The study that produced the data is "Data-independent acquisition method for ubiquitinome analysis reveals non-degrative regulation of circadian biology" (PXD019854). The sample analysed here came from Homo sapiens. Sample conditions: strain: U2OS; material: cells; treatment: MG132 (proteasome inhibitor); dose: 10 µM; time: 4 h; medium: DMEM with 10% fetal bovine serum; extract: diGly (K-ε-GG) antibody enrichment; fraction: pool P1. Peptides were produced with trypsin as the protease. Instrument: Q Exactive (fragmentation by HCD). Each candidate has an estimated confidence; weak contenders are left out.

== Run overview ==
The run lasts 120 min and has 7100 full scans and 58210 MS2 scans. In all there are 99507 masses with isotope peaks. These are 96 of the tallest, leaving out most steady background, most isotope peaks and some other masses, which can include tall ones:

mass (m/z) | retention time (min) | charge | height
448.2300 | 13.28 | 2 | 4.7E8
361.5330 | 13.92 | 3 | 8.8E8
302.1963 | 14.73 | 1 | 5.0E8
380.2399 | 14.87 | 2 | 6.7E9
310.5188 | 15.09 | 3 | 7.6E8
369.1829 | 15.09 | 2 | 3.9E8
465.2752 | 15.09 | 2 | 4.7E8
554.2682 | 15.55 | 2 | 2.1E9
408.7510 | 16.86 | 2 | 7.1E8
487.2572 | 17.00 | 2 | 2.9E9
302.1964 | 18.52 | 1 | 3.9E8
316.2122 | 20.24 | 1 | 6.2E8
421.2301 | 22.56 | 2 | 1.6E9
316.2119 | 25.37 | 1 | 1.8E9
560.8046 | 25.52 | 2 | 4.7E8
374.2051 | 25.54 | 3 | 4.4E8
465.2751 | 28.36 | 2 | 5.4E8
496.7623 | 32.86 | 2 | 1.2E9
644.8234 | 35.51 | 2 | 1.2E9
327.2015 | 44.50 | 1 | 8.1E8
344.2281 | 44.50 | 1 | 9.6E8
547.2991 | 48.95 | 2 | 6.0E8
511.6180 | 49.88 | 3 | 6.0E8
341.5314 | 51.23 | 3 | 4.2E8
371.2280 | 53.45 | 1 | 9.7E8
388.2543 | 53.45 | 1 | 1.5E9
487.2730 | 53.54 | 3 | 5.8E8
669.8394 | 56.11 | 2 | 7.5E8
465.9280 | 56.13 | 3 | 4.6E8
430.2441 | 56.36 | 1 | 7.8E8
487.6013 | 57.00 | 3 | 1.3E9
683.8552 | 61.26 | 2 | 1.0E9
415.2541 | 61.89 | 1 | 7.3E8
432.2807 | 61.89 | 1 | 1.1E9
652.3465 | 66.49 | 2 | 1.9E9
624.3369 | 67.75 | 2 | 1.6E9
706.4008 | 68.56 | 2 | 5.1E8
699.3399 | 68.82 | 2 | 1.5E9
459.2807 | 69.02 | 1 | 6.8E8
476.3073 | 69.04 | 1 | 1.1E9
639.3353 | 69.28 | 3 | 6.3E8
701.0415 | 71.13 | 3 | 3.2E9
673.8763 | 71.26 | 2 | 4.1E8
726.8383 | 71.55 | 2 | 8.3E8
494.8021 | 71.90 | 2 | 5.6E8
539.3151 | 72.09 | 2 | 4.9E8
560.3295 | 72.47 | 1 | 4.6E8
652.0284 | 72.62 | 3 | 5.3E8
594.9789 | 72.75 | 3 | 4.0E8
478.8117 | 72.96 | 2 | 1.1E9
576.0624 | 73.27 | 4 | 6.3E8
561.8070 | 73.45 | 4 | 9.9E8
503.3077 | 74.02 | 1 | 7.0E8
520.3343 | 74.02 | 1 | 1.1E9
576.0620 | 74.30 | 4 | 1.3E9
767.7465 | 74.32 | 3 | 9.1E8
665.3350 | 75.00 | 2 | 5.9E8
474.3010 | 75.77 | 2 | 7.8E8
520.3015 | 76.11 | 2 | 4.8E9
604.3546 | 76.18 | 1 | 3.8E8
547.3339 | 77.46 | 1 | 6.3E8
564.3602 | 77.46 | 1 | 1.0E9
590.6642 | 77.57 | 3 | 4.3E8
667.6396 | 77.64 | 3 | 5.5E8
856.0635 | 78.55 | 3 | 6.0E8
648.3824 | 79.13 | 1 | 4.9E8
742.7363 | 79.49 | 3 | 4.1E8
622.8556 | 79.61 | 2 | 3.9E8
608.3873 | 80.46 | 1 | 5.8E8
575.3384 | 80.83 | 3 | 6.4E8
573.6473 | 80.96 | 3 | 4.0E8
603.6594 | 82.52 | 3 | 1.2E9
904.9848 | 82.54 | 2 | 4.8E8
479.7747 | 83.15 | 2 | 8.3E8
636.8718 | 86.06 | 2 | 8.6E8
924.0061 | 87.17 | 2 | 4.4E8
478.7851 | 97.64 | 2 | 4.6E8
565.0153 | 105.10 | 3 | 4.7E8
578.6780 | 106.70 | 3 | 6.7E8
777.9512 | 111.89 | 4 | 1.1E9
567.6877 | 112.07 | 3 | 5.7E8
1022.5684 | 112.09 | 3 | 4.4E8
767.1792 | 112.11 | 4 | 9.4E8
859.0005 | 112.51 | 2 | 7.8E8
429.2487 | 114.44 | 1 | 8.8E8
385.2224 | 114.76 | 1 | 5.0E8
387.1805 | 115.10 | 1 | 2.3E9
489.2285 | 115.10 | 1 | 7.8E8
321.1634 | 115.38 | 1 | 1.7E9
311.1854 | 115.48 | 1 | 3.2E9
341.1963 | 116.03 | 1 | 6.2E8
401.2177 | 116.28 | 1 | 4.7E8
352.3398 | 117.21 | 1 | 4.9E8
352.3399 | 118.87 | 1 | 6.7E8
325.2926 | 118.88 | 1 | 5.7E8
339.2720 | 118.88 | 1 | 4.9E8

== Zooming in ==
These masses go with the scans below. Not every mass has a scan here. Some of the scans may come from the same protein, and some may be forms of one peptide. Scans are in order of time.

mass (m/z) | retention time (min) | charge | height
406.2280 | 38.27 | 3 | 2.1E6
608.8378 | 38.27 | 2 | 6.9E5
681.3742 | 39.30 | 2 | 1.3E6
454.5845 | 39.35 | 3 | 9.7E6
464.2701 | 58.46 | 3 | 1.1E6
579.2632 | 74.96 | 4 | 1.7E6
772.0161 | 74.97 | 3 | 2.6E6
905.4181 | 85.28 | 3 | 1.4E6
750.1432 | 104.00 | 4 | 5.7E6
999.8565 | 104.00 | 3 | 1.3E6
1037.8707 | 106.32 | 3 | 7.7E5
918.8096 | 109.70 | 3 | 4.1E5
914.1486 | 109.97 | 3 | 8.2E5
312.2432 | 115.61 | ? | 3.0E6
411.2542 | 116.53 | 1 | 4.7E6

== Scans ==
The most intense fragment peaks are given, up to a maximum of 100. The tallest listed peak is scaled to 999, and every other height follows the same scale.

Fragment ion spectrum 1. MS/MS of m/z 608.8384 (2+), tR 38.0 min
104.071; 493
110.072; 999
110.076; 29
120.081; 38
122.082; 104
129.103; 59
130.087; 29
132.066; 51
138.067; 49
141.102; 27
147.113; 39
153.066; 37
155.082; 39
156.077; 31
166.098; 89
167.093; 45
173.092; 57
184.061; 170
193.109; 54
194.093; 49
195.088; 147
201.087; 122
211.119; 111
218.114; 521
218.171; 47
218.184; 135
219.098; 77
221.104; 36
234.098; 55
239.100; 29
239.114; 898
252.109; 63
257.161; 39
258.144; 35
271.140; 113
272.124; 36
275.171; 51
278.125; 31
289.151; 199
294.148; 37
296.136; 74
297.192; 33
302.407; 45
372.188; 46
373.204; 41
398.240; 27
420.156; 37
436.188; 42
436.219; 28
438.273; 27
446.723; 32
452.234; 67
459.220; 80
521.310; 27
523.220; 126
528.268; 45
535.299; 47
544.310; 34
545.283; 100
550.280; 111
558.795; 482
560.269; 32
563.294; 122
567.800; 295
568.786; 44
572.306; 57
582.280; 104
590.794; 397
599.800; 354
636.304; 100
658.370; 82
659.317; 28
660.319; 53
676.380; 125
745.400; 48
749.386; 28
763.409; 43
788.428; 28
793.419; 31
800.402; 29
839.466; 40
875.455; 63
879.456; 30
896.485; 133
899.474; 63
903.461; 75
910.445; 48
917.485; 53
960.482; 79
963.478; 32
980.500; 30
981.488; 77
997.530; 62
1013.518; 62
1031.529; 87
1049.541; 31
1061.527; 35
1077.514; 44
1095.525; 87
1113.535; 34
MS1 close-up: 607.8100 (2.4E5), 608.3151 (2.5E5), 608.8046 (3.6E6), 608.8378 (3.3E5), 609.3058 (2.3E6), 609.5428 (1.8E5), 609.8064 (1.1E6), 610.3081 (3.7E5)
Identified fragments:
* 147.113 = y1 +K
* 275.171 = y2 +Q
* 788.428 = y6
* 875.455 = y7 +S
* 129.103 = y1-H2O
* 130.087 = y1-NH3
* 257.161 = y2-H2O
* 258.144 = y2-NH3
* 372.188 = y3-H2O
Assignment: VK(+114.04)SWVIDQK (highly likely, 90%)

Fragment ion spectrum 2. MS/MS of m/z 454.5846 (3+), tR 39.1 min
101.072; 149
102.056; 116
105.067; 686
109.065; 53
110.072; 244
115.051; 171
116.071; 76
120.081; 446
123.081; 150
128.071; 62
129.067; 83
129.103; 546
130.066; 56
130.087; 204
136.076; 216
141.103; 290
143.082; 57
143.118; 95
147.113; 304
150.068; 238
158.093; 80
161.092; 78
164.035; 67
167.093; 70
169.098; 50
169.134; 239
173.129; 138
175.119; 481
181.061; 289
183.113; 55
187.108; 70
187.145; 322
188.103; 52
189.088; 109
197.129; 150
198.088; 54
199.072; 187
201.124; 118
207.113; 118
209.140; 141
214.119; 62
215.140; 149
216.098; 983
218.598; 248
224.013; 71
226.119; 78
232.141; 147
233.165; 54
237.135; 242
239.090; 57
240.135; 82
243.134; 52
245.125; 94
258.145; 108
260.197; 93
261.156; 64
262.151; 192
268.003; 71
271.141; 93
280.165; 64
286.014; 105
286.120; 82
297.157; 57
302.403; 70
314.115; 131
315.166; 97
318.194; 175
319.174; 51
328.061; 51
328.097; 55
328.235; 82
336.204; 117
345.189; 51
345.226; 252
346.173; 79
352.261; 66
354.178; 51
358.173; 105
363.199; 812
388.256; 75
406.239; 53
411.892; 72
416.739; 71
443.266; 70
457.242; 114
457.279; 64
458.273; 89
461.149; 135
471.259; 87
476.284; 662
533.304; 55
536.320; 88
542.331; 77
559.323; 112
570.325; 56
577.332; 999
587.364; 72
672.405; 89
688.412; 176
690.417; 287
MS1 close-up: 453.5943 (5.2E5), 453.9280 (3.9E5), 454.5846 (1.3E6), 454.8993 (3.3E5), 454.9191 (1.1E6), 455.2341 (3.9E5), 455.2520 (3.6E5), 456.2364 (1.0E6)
Identified fragments:
* 175.119 = y1 +R
* 262.151 = y2 +S
* 363.199 = y3 +T
* 476.284 = y4 +L
* 577.332 = y5 +T
* 690.417 = y6 +L
* 216.098 = b2 +SQ
* 315.166 = b3 +V
* 158.093 = y1-NH3
* 245.125 = y2-NH3
* 345.189 = y3-H2O
* 346.173 = y3-NH3
* 458.273 = y4-H2O
* 559.323 = y5-H2O
* 280.165 = y5-H2O++
* 672.405 = y6-H2O
* 198.088 = b2-H2O
* 199.072 = b2-NH3
* 297.157 = b3-H2O
* 188.103 = a2
* 457.242 = internal-VDK(+114.04)
* 457.279 = internal-K(+114.04)LT
* 471.259 = internal-DK(+114.04)L
* 570.325 = internal-VDK(+114.04)L
* 101.072 = imm Q
Assignment: SQVDK(+114.04)LTLTSR (almost certain, 99%)

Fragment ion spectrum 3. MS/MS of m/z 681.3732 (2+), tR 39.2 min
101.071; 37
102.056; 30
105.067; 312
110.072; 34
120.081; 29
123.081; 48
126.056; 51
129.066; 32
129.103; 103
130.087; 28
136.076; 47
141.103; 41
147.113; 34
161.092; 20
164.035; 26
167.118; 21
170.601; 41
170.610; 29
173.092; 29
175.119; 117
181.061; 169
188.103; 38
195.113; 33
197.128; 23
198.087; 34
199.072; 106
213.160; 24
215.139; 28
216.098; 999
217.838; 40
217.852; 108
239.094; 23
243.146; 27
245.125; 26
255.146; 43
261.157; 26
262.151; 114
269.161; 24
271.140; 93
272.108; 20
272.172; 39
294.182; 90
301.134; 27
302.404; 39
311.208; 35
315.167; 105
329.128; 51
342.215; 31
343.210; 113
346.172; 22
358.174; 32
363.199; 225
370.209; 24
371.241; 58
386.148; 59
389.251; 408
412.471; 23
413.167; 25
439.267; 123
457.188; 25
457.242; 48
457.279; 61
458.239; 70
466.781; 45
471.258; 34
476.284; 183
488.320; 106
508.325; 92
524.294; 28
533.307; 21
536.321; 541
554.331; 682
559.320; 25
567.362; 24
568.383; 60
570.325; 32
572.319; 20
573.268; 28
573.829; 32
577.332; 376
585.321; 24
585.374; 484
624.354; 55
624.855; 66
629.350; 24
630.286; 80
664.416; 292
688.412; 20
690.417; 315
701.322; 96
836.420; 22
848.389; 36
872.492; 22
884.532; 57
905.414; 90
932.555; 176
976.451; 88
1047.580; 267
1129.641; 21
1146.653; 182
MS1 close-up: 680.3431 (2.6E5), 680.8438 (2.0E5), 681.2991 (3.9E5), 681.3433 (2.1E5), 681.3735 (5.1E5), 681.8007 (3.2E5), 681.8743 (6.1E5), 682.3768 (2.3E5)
Same neutral mass as scan 2, in a different charge state and at about the same time. The peaks in common include that scan's b2, b3, y1, y2, y3, y4, y5 and y6.
Identified fragments:
* 175.119 = y1 +R
* 262.151 = y2 +S
* 363.199 = y3 +T
* 476.284 = y4 +L
* 577.332 = y5 +T
* 690.417 = y6 +L
* 932.555 = y7 +K(+114.04)
* 466.781 = y7++
* 1047.580 = y8 +D
* 524.294 = y8++
* 1146.653 = y9 +V
* 573.829 = y9++
* 216.098 = b2 +SQ
* 315.167 = b3 +V
* 245.125 = y2-NH3
* 346.172 = y3-NH3
* 559.320 = y5-H2O
* 629.350 = y10-NH3++
* 198.087 = b2-H2O
* 199.072 = b2-NH3
* 413.167 = b4-NH3
* 188.103 = a2
* 439.267 = internal-K(+114.04)LT-H2O
* 457.242 = internal-VDK(+114.04)
* 457.279 = internal-K(+114.04)LT
* 471.258 = internal-DK(+114.04)L
* 570.325 = internal-VDK(+114.04)L
* 101.071 = imm Q
Assignment: SQVDK(+114.04)LTLTSR (almost certain, 99%)

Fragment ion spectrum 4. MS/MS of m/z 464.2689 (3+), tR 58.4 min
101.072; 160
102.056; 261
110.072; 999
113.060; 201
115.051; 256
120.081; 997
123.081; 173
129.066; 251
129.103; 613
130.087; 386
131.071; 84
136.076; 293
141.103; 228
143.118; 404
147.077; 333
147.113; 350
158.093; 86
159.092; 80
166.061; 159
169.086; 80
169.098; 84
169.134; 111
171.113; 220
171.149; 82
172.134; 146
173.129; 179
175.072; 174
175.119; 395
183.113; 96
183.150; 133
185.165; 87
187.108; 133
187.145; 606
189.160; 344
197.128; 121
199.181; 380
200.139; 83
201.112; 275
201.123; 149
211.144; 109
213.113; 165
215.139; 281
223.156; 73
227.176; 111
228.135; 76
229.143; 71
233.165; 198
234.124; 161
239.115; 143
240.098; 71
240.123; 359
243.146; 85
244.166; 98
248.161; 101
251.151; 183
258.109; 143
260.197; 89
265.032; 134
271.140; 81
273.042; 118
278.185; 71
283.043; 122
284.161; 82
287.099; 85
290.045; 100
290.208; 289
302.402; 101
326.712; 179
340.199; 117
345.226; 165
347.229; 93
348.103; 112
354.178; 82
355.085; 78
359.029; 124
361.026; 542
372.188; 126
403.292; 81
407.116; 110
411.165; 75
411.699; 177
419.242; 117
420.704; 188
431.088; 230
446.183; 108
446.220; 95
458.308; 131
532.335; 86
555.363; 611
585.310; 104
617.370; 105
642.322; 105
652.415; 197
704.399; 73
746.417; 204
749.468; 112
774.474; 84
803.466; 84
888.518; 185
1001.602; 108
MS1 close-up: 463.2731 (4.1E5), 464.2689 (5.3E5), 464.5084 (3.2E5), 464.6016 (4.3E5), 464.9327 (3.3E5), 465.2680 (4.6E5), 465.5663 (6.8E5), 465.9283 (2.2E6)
Identified fragments:
* 175.119 = y1 +R
* 345.226 = y3 +IG
* 458.308 = y4 +I
* 555.363 = y5 +P
* 278.185 = y5++
* 652.415 = y6 +P
* 326.712 = y6++
* 749.468 = y7 +P
* 115.051 = b2 +GG
* 287.099 = b4 +DG
* 642.322 = b6 +IK(+114.04)
* 158.093 = y1-NH3
Assignment: GGDGIK(+114.04)PPPIIGR (highly likely, 90%)

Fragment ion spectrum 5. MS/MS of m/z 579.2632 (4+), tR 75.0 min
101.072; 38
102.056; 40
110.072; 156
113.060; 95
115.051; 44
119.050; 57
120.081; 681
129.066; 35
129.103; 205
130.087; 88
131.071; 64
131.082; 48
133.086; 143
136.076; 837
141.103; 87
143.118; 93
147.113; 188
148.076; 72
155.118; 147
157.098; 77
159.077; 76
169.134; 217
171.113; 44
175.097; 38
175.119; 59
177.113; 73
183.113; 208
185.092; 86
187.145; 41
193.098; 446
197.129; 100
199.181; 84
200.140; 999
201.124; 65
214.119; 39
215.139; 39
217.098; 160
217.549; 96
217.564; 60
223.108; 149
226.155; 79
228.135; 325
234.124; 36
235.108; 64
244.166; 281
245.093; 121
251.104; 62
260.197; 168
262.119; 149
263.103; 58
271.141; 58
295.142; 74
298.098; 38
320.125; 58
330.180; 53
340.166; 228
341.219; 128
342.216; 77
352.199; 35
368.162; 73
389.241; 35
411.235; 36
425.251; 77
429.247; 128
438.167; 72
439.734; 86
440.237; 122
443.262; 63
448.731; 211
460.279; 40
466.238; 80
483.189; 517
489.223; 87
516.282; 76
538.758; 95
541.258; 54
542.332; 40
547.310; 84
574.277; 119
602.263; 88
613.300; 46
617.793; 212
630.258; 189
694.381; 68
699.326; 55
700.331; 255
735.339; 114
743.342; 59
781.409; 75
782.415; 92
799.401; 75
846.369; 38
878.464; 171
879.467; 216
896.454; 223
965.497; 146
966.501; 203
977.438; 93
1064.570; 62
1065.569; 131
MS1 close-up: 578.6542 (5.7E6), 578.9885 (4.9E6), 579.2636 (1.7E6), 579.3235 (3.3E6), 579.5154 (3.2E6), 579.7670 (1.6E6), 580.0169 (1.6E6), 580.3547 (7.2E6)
Identified fragments:
* 147.113 = y1 +K
* 244.166 = y2 +P
* 541.258 = y4 +C(+57.02)H
* 735.339 = y6 +GH
* 977.438 = y8 +NQ
* 489.223 = y8++
* 538.758 = y9++ +V
* 574.277 = y10++ +A
* 617.793 = y11++ +S
* 699.326 = y12++ +Y
* 368.162 = b2 +(+57.02)-YF
* 483.189 = b3 +D
* 630.258 = b4 +F
* 743.342 = b5 +L
* 129.103 = y1-H2O
* 130.087 = y1-NH3
* 226.155 = y2-H2O
* 846.369 = y7-NH3
* 193.098 = a1
* 340.166 = a2
* 602.263 = a4
* 101.072 = imm Q
* 110.072 = imm H
* 120.081 = imm F
* 136.076 = imm Y
Assignment: (+57.02)-YFDFLSSYSAVNQGHC(+57.02)HPK (more likely than not, 75%)

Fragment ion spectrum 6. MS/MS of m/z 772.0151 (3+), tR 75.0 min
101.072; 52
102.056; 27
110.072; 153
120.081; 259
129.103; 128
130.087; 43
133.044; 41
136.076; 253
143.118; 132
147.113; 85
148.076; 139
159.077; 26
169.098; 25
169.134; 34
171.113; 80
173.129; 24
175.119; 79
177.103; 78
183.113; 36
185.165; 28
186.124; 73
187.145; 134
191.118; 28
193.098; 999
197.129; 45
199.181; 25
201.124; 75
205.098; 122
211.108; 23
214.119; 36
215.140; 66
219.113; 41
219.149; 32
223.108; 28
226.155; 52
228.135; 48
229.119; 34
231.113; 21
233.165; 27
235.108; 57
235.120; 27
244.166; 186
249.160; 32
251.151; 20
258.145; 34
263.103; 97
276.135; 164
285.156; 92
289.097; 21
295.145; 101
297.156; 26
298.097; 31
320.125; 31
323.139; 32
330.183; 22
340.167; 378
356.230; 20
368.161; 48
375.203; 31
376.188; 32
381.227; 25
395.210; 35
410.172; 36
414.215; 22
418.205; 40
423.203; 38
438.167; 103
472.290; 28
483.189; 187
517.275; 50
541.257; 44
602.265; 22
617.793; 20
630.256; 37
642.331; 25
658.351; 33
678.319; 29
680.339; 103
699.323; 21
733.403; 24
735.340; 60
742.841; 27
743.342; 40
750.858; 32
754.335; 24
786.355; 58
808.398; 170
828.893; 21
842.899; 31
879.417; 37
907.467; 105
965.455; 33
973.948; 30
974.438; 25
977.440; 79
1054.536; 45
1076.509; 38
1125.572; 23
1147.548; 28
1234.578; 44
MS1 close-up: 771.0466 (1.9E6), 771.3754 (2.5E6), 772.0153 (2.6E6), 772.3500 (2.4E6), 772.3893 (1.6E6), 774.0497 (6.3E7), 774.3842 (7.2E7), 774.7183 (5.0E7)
Identified fragments:
* 147.113 = y1 +K
* 244.166 = y2 +P
* 381.227 = y3 +H
* 191.118 = y3++
* 541.257 = y4 +C(+57.02)
* 678.319 = y5 +H
* 735.340 = y6 +G
* 977.440 = y8 +NQ
* 1076.509 = y9 +V
* 1147.548 = y10 +A
* 1234.578 = y11 +S
* 617.793 = y11++
* 699.323 = y12++ +Y
* 742.841 = y13++ +S
* 786.355 = y14++ +S
* 842.899 = y15++ +L
* 973.948 = y17++ +DF
* 368.161 = b2 +(+57.02)-YF
* 483.189 = b3 +D
* 630.256 = b4 +F
* 743.342 = b5 +L
* 129.103 = y1-H2O
* 130.087 = y1-NH3
* 226.155 = y2-H2O
* 193.098 = a1
* 340.167 = a2
* 602.265 = a4
* 143.118 = internal-AV-CO
* 159.077 = internal-SA
* 171.113 = internal-AV
* 173.129 = internal-LS-CO
* 183.113 = internal-LS-H2O
* 186.124 = internal-VN-CO
* 201.124 = internal-LS
* 214.119 = internal-VN
* 235.108 = internal-FD-CO
* 235.120 = internal-HP
* 258.145 = internal-SAV
* 263.103 = internal-FD
* 285.156 = internal-AVN
* 298.097 = internal-HC(+57.02)
* 376.188 = internal-DFL
* 410.172 = internal-FDF
* 101.072 = imm Q
* 110.072 = imm H
* 120.081 = imm F
* 133.044 = imm C(cam)
* 136.076 = imm Y
Assignment: (+57.02)-YFDFLSSYSAVNQGHC(+57.02)HPK (more likely than not, 70%)

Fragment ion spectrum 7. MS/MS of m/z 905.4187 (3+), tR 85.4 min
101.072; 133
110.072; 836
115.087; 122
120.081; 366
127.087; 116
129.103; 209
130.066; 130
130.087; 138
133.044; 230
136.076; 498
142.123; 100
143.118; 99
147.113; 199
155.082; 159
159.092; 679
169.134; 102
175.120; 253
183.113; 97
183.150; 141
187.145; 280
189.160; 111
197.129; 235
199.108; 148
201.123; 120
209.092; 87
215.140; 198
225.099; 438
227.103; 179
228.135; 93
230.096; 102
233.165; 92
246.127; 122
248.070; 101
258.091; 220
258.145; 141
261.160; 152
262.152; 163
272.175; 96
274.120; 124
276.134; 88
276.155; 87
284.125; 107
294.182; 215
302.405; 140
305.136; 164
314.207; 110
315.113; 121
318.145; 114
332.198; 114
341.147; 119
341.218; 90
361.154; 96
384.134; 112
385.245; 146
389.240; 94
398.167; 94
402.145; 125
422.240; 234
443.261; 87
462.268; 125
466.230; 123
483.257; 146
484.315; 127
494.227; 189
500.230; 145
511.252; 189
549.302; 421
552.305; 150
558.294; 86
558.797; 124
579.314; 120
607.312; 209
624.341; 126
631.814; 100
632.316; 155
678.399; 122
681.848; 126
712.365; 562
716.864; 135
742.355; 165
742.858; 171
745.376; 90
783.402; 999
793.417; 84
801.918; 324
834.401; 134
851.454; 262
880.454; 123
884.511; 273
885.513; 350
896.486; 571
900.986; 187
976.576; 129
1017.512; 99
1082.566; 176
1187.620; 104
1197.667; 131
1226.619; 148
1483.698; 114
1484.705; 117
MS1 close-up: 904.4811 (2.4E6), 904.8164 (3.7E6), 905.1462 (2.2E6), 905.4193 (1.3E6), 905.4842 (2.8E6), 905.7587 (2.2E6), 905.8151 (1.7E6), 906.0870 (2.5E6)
Identified fragments:
* 175.120 = y1 +R
* 262.152 = y2 +S
* 462.268 = y4 +TV
* 549.302 = y5 +S
* 712.365 = y6 +Y
* 783.402 = y7 +A
* 896.486 = y8 +I
* 1082.566 = y9 +W
* 1226.619 = y11 +GS
* 1483.698 = y13 +PC(+57.02)
* 742.355 = y13++
* 155.082 = b2 +GP
* 284.125 = b3 +E
* 398.167 = b4 +N
* 511.252 = b5 +I
* 624.341 = b6 +I
* 494.227 = b5-NH3
* 607.312 = b6-NH3
* 127.087 = a2
* 483.257 = a5
* 315.113 = internal-PC(+57.02)G
* 341.147 = internal-PEN
* 341.218 = internal-NII
* 361.154 = internal-IC(+57.02)S
* 402.145 = internal-SPC(+57.02)G
* 133.044 = imm C(cam)
* 136.076 = imm Y
* 159.092 = imm W
* 742.858 = y13++ isotope
* 1484.705 = y13 isotope
Assignment: GPENIIC(+57.02)SC(+57.02)ISPC(+57.02)GSWIAYSTVSR (almost certain, 99%)

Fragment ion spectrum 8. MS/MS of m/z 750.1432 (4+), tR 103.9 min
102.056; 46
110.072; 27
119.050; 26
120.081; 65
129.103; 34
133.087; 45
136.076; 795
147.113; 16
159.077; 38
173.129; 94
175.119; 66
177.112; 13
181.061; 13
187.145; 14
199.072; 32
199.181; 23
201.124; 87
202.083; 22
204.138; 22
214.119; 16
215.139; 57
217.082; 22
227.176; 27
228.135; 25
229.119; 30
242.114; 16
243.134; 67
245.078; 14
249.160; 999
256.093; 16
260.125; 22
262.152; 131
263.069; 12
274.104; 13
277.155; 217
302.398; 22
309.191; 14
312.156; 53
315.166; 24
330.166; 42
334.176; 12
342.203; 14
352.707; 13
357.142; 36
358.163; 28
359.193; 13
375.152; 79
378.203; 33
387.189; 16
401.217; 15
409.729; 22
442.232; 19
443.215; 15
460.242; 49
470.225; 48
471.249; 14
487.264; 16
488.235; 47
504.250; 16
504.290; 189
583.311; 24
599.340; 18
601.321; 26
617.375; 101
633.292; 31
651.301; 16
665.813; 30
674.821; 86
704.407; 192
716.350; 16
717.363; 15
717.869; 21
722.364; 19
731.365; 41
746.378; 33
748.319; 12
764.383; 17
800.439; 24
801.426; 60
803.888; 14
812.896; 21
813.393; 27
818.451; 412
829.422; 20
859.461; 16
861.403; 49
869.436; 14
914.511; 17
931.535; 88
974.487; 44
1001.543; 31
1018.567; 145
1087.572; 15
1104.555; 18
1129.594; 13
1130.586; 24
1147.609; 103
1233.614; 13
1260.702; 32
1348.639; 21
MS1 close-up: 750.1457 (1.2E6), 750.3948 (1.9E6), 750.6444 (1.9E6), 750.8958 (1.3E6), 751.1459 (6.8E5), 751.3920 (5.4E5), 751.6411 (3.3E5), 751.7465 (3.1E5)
Identified fragments:
* 175.119 = y1 +R
* 262.152 = y2 +S
* 504.290 = y3 +K(+114.04)
* 617.375 = y4 +I
* 309.191 = y4++
* 704.407 = y5 +S
* 352.707 = y5++
* 818.451 = y6 +N
* 409.729 = y6++
* 931.535 = y7 +I
* 1018.567 = y8 +S
* 1147.609 = y9 +E
* 1260.702 = y10 +L
* 277.155 = b2 +YI
* 378.203 = b3 +T
* 651.301 = b6 +GTD
* 764.383 = b7 +I
* 812.896 = b14++
* 869.436 = b15++ +I
* 487.264 = y3-NH3
* 800.439 = y6-H2O
* 801.426 = y6-NH3
* 401.217 = y6-NH3++
* 914.511 = y7-NH3
* 1001.543 = y8-NH3
* 1129.594 = y9-H2O
* 1130.586 = y9-NH3
* 633.292 = b6-H2O
* 746.378 = b7-H2O
* 859.461 = b8-H2O
* 974.487 = b9-H2O
* 803.888 = b14-H2O++
* 249.160 = a2
* 159.077 = internal-TG
* 173.129 = internal-SI-CO
* 187.145 = internal-IT-CO
* 199.072 = internal-TD-H2O
* 199.181 = internal-IL-CO
* 201.124 = internal-SI
* 202.083 = internal-NS
* 215.139 = internal-IT
* 217.082 = internal-TD
* 227.176 = internal-IL
* 228.135 = internal-IN
* 229.119 = internal-DI
* 242.114 = internal-TGT-H2O
* 243.134 = internal-LE
* 245.078 = internal-ED
* 256.093 = internal-GTD-H2O
* 260.125 = internal-TGT
* 263.069 = internal-DM(+15.99)
* 274.104 = internal-GTD
* 312.156 = internal-TDI-H2O
* 315.166 = internal-SIN
* 330.166 = internal-TDI
* 342.203 = internal-DIL
* 358.163 = internal-LED
* 375.152 = internal-TGTD
* 387.189 = internal-GTDI
* 471.249 = internal-LEDI
* 504.250 = internal-LDM(+15.99)K
* 102.056 = imm E
* 136.076 = imm Y
* 813.393 = b14++ isotope
Assignment: YITGTDILDM(+15.99)KLEDILESINSIK(+114.04)SR (almost certain, 99%)

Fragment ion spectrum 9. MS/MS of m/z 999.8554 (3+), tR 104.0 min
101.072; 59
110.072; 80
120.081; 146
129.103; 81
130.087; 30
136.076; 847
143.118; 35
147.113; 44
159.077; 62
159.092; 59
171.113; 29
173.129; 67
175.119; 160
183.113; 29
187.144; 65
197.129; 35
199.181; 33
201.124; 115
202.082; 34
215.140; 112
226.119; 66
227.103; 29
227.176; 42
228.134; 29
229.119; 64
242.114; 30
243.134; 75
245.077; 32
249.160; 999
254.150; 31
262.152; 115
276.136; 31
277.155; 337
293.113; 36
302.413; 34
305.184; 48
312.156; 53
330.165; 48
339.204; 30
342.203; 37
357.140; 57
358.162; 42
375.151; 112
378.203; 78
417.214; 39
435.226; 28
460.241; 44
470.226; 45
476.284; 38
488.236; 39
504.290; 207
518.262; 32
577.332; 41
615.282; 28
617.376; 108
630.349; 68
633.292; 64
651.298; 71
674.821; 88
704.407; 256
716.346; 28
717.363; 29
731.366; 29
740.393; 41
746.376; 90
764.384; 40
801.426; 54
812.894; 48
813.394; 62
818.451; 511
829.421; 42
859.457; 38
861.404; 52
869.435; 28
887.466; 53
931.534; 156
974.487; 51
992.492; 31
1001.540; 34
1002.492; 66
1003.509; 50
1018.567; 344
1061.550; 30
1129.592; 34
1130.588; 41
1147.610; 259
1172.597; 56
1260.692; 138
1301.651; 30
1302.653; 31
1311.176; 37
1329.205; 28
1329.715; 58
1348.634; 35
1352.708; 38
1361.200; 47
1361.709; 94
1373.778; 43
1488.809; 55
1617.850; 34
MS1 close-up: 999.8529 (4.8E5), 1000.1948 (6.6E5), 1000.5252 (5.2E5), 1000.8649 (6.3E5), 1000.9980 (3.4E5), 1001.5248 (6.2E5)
The same neutral mass as scan 8, at another charge and at about the same time. Shared peaks include scan 8's y3, y4, y5, y6, y7, y8, y9 and y10.
Identified fragments:
* 175.119 = y1 +R
* 262.152 = y2 +S
* 504.290 = y3 +K(+114.04)
* 617.376 = y4 +I
* 704.407 = y5 +S
* 818.451 = y6 +N
* 931.534 = y7 +I
* 1018.567 = y8 +S
* 1147.610 = y9 +E
* 1260.692 = y10 +L
* 1373.778 = y11 +I
* 1488.809 = y12 +D
* 1617.850 = y13 +E
* 1361.200 = y23++
* 277.155 = b2 +YI
* 378.203 = b3 +T
* 435.226 = b4 +G
* 651.298 = b6 +TD
* 764.384 = b7 +I
* 992.492 = b9 +LD
* 812.894 = b14++
* 869.435 = b15++ +I
* 801.426 = y6-NH3
* 1001.540 = y8-NH3
* 1129.592 = y9-H2O
* 1130.588 = y9-NH3
* 1329.205 = y23-CH4SO++
* 417.214 = b4-H2O
* 518.262 = b5-H2O
* 633.292 = b6-H2O
* 746.376 = b7-H2O
* 859.457 = b8-H2O
* 974.487 = b9-H2O
* 249.160 = a2
* 159.077 = internal-TG
* 173.129 = internal-SI-CO
* 183.113 = internal-SI-H2O
* 187.144 = internal-IT-CO
* 197.129 = internal-IT-H2O
* 199.181 = internal-IL-CO
* 201.124 = internal-SI
* 202.082 = internal-NS
* 215.140 = internal-IT
* 227.176 = internal-IL
* 228.134 = internal-IN
* 229.119 = internal-DI
* 243.134 = internal-LE
* 245.077 = internal-ED
* 276.136 = internal-M(+15.99)K
* 312.156 = internal-TDI-H2O
* 330.165 = internal-TDI
* 342.203 = internal-DIL
* 358.162 = internal-LED
* 375.151 = internal-TGTD
* 136.076 = imm Y
* 813.394 = b14++ isotope
* 1329.715 = y23-CH4SO++ isotope
* 1361.709 = y23++ isotope
Assignment: YITGTDILDM(+15.99)KLEDILESINSIK(+114.04)SR (almost certain, 99%)

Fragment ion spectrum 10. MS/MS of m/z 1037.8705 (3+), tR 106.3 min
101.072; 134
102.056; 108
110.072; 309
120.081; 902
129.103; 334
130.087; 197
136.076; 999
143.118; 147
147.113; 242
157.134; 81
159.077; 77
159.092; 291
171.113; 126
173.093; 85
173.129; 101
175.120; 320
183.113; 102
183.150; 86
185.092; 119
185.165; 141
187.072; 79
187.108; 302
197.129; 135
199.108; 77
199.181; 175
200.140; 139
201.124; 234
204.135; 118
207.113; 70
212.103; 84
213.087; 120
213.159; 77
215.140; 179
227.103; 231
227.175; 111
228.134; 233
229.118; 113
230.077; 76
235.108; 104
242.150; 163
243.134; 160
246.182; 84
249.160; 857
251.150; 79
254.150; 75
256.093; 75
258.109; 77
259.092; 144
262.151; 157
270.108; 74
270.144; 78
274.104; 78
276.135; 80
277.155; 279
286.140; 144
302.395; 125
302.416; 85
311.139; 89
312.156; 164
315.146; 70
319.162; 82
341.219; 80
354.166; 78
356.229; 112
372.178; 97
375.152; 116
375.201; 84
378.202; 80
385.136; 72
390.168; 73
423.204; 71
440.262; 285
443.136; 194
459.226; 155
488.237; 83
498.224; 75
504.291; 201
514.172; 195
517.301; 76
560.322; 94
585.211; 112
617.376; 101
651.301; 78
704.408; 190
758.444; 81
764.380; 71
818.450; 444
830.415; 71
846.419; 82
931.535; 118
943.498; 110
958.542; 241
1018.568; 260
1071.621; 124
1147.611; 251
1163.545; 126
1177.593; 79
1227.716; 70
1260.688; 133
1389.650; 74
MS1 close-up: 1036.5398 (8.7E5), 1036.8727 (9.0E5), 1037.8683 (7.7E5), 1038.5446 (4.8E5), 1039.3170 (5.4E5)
Against scan 9, this peptide measures about 114.05 Da heavier. Recurring here: that scan's y3, y4, y5, y6, y7, y8, y9 and y10.
Identified fragments:
* 175.120 = y1 +R
* 262.151 = y2 +S
* 504.291 = y3 +K(+114.04)
* 617.376 = y4 +I
* 704.408 = y5 +S
* 818.450 = y6 +N
* 931.535 = y7 +I
* 1018.568 = y8 +S
* 1147.611 = y9 +E
* 1260.688 = y10 +L
* 277.155 = b2 +YI
* 378.202 = b3 +T
* 651.301 = b6 +GTD
* 764.380 = b7 +I
* 249.160 = a2
* 256.093 = internal-GTD-H2O
* 274.104 = internal-GTD
* 375.152 = internal-TGTD
* 102.056 = imm E
* 136.076 = imm Y
Assignment: YITGTDILDM(+15.99)K(+114.04)LEDILESINSIK(+114.04)SR (highly likely, 90%)

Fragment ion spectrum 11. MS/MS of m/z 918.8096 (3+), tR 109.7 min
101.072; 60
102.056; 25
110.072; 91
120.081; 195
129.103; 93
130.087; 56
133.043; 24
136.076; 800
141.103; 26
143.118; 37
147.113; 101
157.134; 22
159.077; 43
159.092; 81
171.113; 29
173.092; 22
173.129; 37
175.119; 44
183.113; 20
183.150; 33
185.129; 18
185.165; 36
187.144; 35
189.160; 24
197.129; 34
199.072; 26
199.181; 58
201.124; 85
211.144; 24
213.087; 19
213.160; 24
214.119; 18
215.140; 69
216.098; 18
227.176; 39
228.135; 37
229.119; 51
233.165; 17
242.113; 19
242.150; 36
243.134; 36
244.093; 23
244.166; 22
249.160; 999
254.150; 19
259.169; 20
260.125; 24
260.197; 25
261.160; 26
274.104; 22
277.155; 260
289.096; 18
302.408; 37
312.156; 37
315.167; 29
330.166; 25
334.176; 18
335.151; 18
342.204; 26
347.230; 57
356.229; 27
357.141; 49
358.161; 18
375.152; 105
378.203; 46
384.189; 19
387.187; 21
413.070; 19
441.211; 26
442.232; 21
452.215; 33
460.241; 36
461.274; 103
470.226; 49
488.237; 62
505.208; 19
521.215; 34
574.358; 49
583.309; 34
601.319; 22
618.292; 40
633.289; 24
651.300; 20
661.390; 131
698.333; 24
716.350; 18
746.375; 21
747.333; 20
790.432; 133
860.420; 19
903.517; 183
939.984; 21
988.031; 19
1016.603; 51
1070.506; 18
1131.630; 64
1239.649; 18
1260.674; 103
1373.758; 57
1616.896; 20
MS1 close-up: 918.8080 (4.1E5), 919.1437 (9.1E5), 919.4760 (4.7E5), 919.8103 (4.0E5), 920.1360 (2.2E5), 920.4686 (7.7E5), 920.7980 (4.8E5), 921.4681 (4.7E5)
Against scan 8, the neutral mass is about 243.14 Da lighter. The peaks in common include that scan's b2, b3 and b6. Shifted by that mass: scan 8's y5 to 461.274 (y4 here).
Identified fragments:
* 147.113 = y1 +K
* 260.197 = y2 +I
* 347.230 = y3 +S
* 461.274 = y4 +N
* 574.358 = y5 +I
* 661.390 = y6 +S
* 790.432 = y7 +E
* 903.517 = y8 +L
* 1016.603 = y9 +I
* 1131.630 = y10 +D
* 1260.674 = y11 +E
* 1373.758 = y12 +L
* 1239.649 = y21++
* 277.155 = b2 +YI
* 378.203 = b3 +T
* 651.300 = b6 +GTD
* 129.103 = y1-H2O
* 130.087 = y1-NH3
* 633.289 = b6-H2O
* 746.375 = b7-H2O
* 249.160 = a2
* 159.077 = internal-TG
* 173.129 = internal-SI-CO
* 183.113 = internal-SI-H2O
* 187.144 = internal-IT-CO
* 197.129 = internal-IT-H2O
* 199.181 = internal-IL-CO
* 201.124 = internal-SI
* 215.140 = internal-IT
* 227.176 = internal-IL
* 228.135 = internal-IN
* 229.119 = internal-DI
* 242.113 = internal-TGT-H2O
* 243.134 = internal-LE
* 260.125 = internal-TGT
* 274.104 = internal-GTD
* 312.156 = internal-TDI-H2O
* 315.167 = internal-SIN
* 330.166 = internal-TDI
* 342.204 = internal-DIL
* 356.229 = internal-K(+114.04)L
* 358.161 = internal-LED
* 375.152 = internal-TGTD
* 387.187 = internal-GTDI
* 505.208 = internal-DM(+15.99)K(+114.04)
* 618.292 = internal-LDM(+15.99)K(+114.04)
* 102.056 = imm E
* 136.076 = imm Y
Assignment: YITGTDILDM(+15.99)K(+114.04)LEDILESINSIK (almost certain, 99%)

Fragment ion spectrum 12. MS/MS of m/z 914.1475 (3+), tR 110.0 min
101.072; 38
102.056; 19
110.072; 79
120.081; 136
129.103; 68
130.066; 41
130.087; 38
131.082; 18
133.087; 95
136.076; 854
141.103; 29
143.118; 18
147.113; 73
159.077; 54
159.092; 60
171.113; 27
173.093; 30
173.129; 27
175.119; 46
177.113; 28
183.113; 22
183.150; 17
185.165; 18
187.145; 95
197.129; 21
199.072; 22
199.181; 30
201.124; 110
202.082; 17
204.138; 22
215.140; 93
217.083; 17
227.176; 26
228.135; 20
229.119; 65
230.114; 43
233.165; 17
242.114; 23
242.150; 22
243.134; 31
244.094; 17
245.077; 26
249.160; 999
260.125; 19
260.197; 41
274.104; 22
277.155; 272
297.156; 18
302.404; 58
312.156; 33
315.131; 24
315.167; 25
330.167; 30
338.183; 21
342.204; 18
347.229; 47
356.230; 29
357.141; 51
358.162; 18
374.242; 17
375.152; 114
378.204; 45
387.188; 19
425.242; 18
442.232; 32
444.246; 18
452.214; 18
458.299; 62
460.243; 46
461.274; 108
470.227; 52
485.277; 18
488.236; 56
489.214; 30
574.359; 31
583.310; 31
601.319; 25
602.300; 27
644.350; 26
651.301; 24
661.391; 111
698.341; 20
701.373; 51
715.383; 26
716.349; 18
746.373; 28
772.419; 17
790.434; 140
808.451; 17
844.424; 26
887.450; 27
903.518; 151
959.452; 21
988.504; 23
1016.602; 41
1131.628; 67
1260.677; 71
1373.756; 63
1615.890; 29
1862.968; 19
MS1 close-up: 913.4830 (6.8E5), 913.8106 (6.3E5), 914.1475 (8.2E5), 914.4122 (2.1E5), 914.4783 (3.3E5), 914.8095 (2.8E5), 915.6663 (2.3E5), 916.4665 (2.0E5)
Identified fragments:
* 147.113 = y1 +K
* 260.197 = y2 +I
* 347.229 = y3 +S
* 461.274 = y4 +N
* 574.359 = y5 +I
* 661.391 = y6 +S
* 790.434 = y7 +E
* 903.518 = y8 +L
* 1016.602 = y9 +I
* 1131.628 = y10 +D
* 1260.677 = y11 +E
* 1373.756 = y12 +L
* 1615.890 = y13 +K(+114.04)
* 808.451 = y13++
* 277.155 = b2 +YI
* 378.204 = b3 +T
* 651.301 = b6 +GTD
* 129.103 = y1-H2O
* 130.087 = y1-NH3
* 444.246 = y4-NH3
* 772.419 = y7-H2O
* 746.373 = b7-H2O
* 249.160 = a2
* 131.082 = internal-TG-CO
* 159.077 = internal-TG
* 173.129 = internal-SI-CO
* 183.113 = internal-SI-H2O
* 187.145 = internal-IT-CO
* 197.129 = internal-IT-H2O
* 199.072 = internal-TD-H2O
* 199.181 = internal-IL-CO
* 201.124 = internal-SI
* 202.082 = internal-NS
* 215.140 = internal-IT
* 217.083 = internal-TD
* 227.176 = internal-IL
* 228.135 = internal-IN
* 229.119 = internal-DI
* 242.114 = internal-TGT-H2O
* 243.134 = internal-LE
* 245.077 = internal-ED
* 260.125 = internal-TGT
* 274.104 = internal-GTD
* 297.156 = internal-SIN-H2O
* 312.156 = internal-TDI-H2O
* 315.167 = internal-SIN
* 330.167 = internal-TDI
* 342.204 = internal-DIL
* 356.230 = internal-K(+114.04)L
* 358.162 = internal-LED
* 375.152 = internal-TGTD
* 387.188 = internal-GTDI
* 485.277 = internal-K(+114.04)LE
* 489.214 = internal-DMK(+114.04)
* 602.300 = internal-LDMK(+114.04)
* 102.056 = imm E
* 136.076 = imm Y
Assignment: YITGTDILDMK(+114.04)LEDILESINSIK via the M+2 peak (almost certain, 99%)

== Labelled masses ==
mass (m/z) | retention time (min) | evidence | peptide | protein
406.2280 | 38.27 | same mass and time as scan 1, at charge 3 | VK(+114.04)SWVIDQK | OLA1
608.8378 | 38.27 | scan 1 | VK(+114.04)SWVIDQK | OLA1
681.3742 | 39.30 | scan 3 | SQVDK(+114.04)LTLTSR | OAT
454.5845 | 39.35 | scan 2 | SQVDK(+114.04)LTLTSR | OAT
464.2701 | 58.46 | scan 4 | GGDGIK(+114.04)PPPIIGR | OLA1
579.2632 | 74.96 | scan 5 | (+57.02)-YFDFLSSYSAVNQGHC(+57.02)HPK (uncertain) | OAT, if the peptide is right
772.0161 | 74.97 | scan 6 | (+57.02)-YFDFLSSYSAVNQGHC(+57.02)HPK (uncertain) | OAT, if the peptide is right
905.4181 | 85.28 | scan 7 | GPENIIC(+57.02)SC(+57.02)ISPC(+57.02)GSWIAYSTVSR | UTP4
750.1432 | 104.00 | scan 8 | YITGTDILDM(+15.99)KLEDILESINSIK(+114.04)SR | TMED5
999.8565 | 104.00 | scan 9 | YITGTDILDM(+15.99)KLEDILESINSIK(+114.04)SR | TMED5
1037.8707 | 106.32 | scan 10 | YITGTDILDM(+15.99)K(+114.04)LEDILESINSIK(+114.04)SR | TMED5
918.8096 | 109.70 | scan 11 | YITGTDILDM(+15.99)K(+114.04)LEDILESINSIK | TMED5
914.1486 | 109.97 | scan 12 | YITGTDILDMK(+114.04)LEDILESINSIK via the M+2 peak | TMED5
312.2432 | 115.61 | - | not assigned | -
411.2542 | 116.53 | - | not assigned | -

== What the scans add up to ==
- Scans 1 and 4: 2 peptides of Obg-like ATPase 1 (OLA1, Q9NTK5). These scans cover residues 6-18 and 189-197 of its 396 residues.
- Scans 8, 9, 10, 11 and 12: 2 peptides of Transmembrane emp24 domain-containing protein 5 (TMED5, Q9Y3A6). These scans cover residues 142-166 of its 229 residues.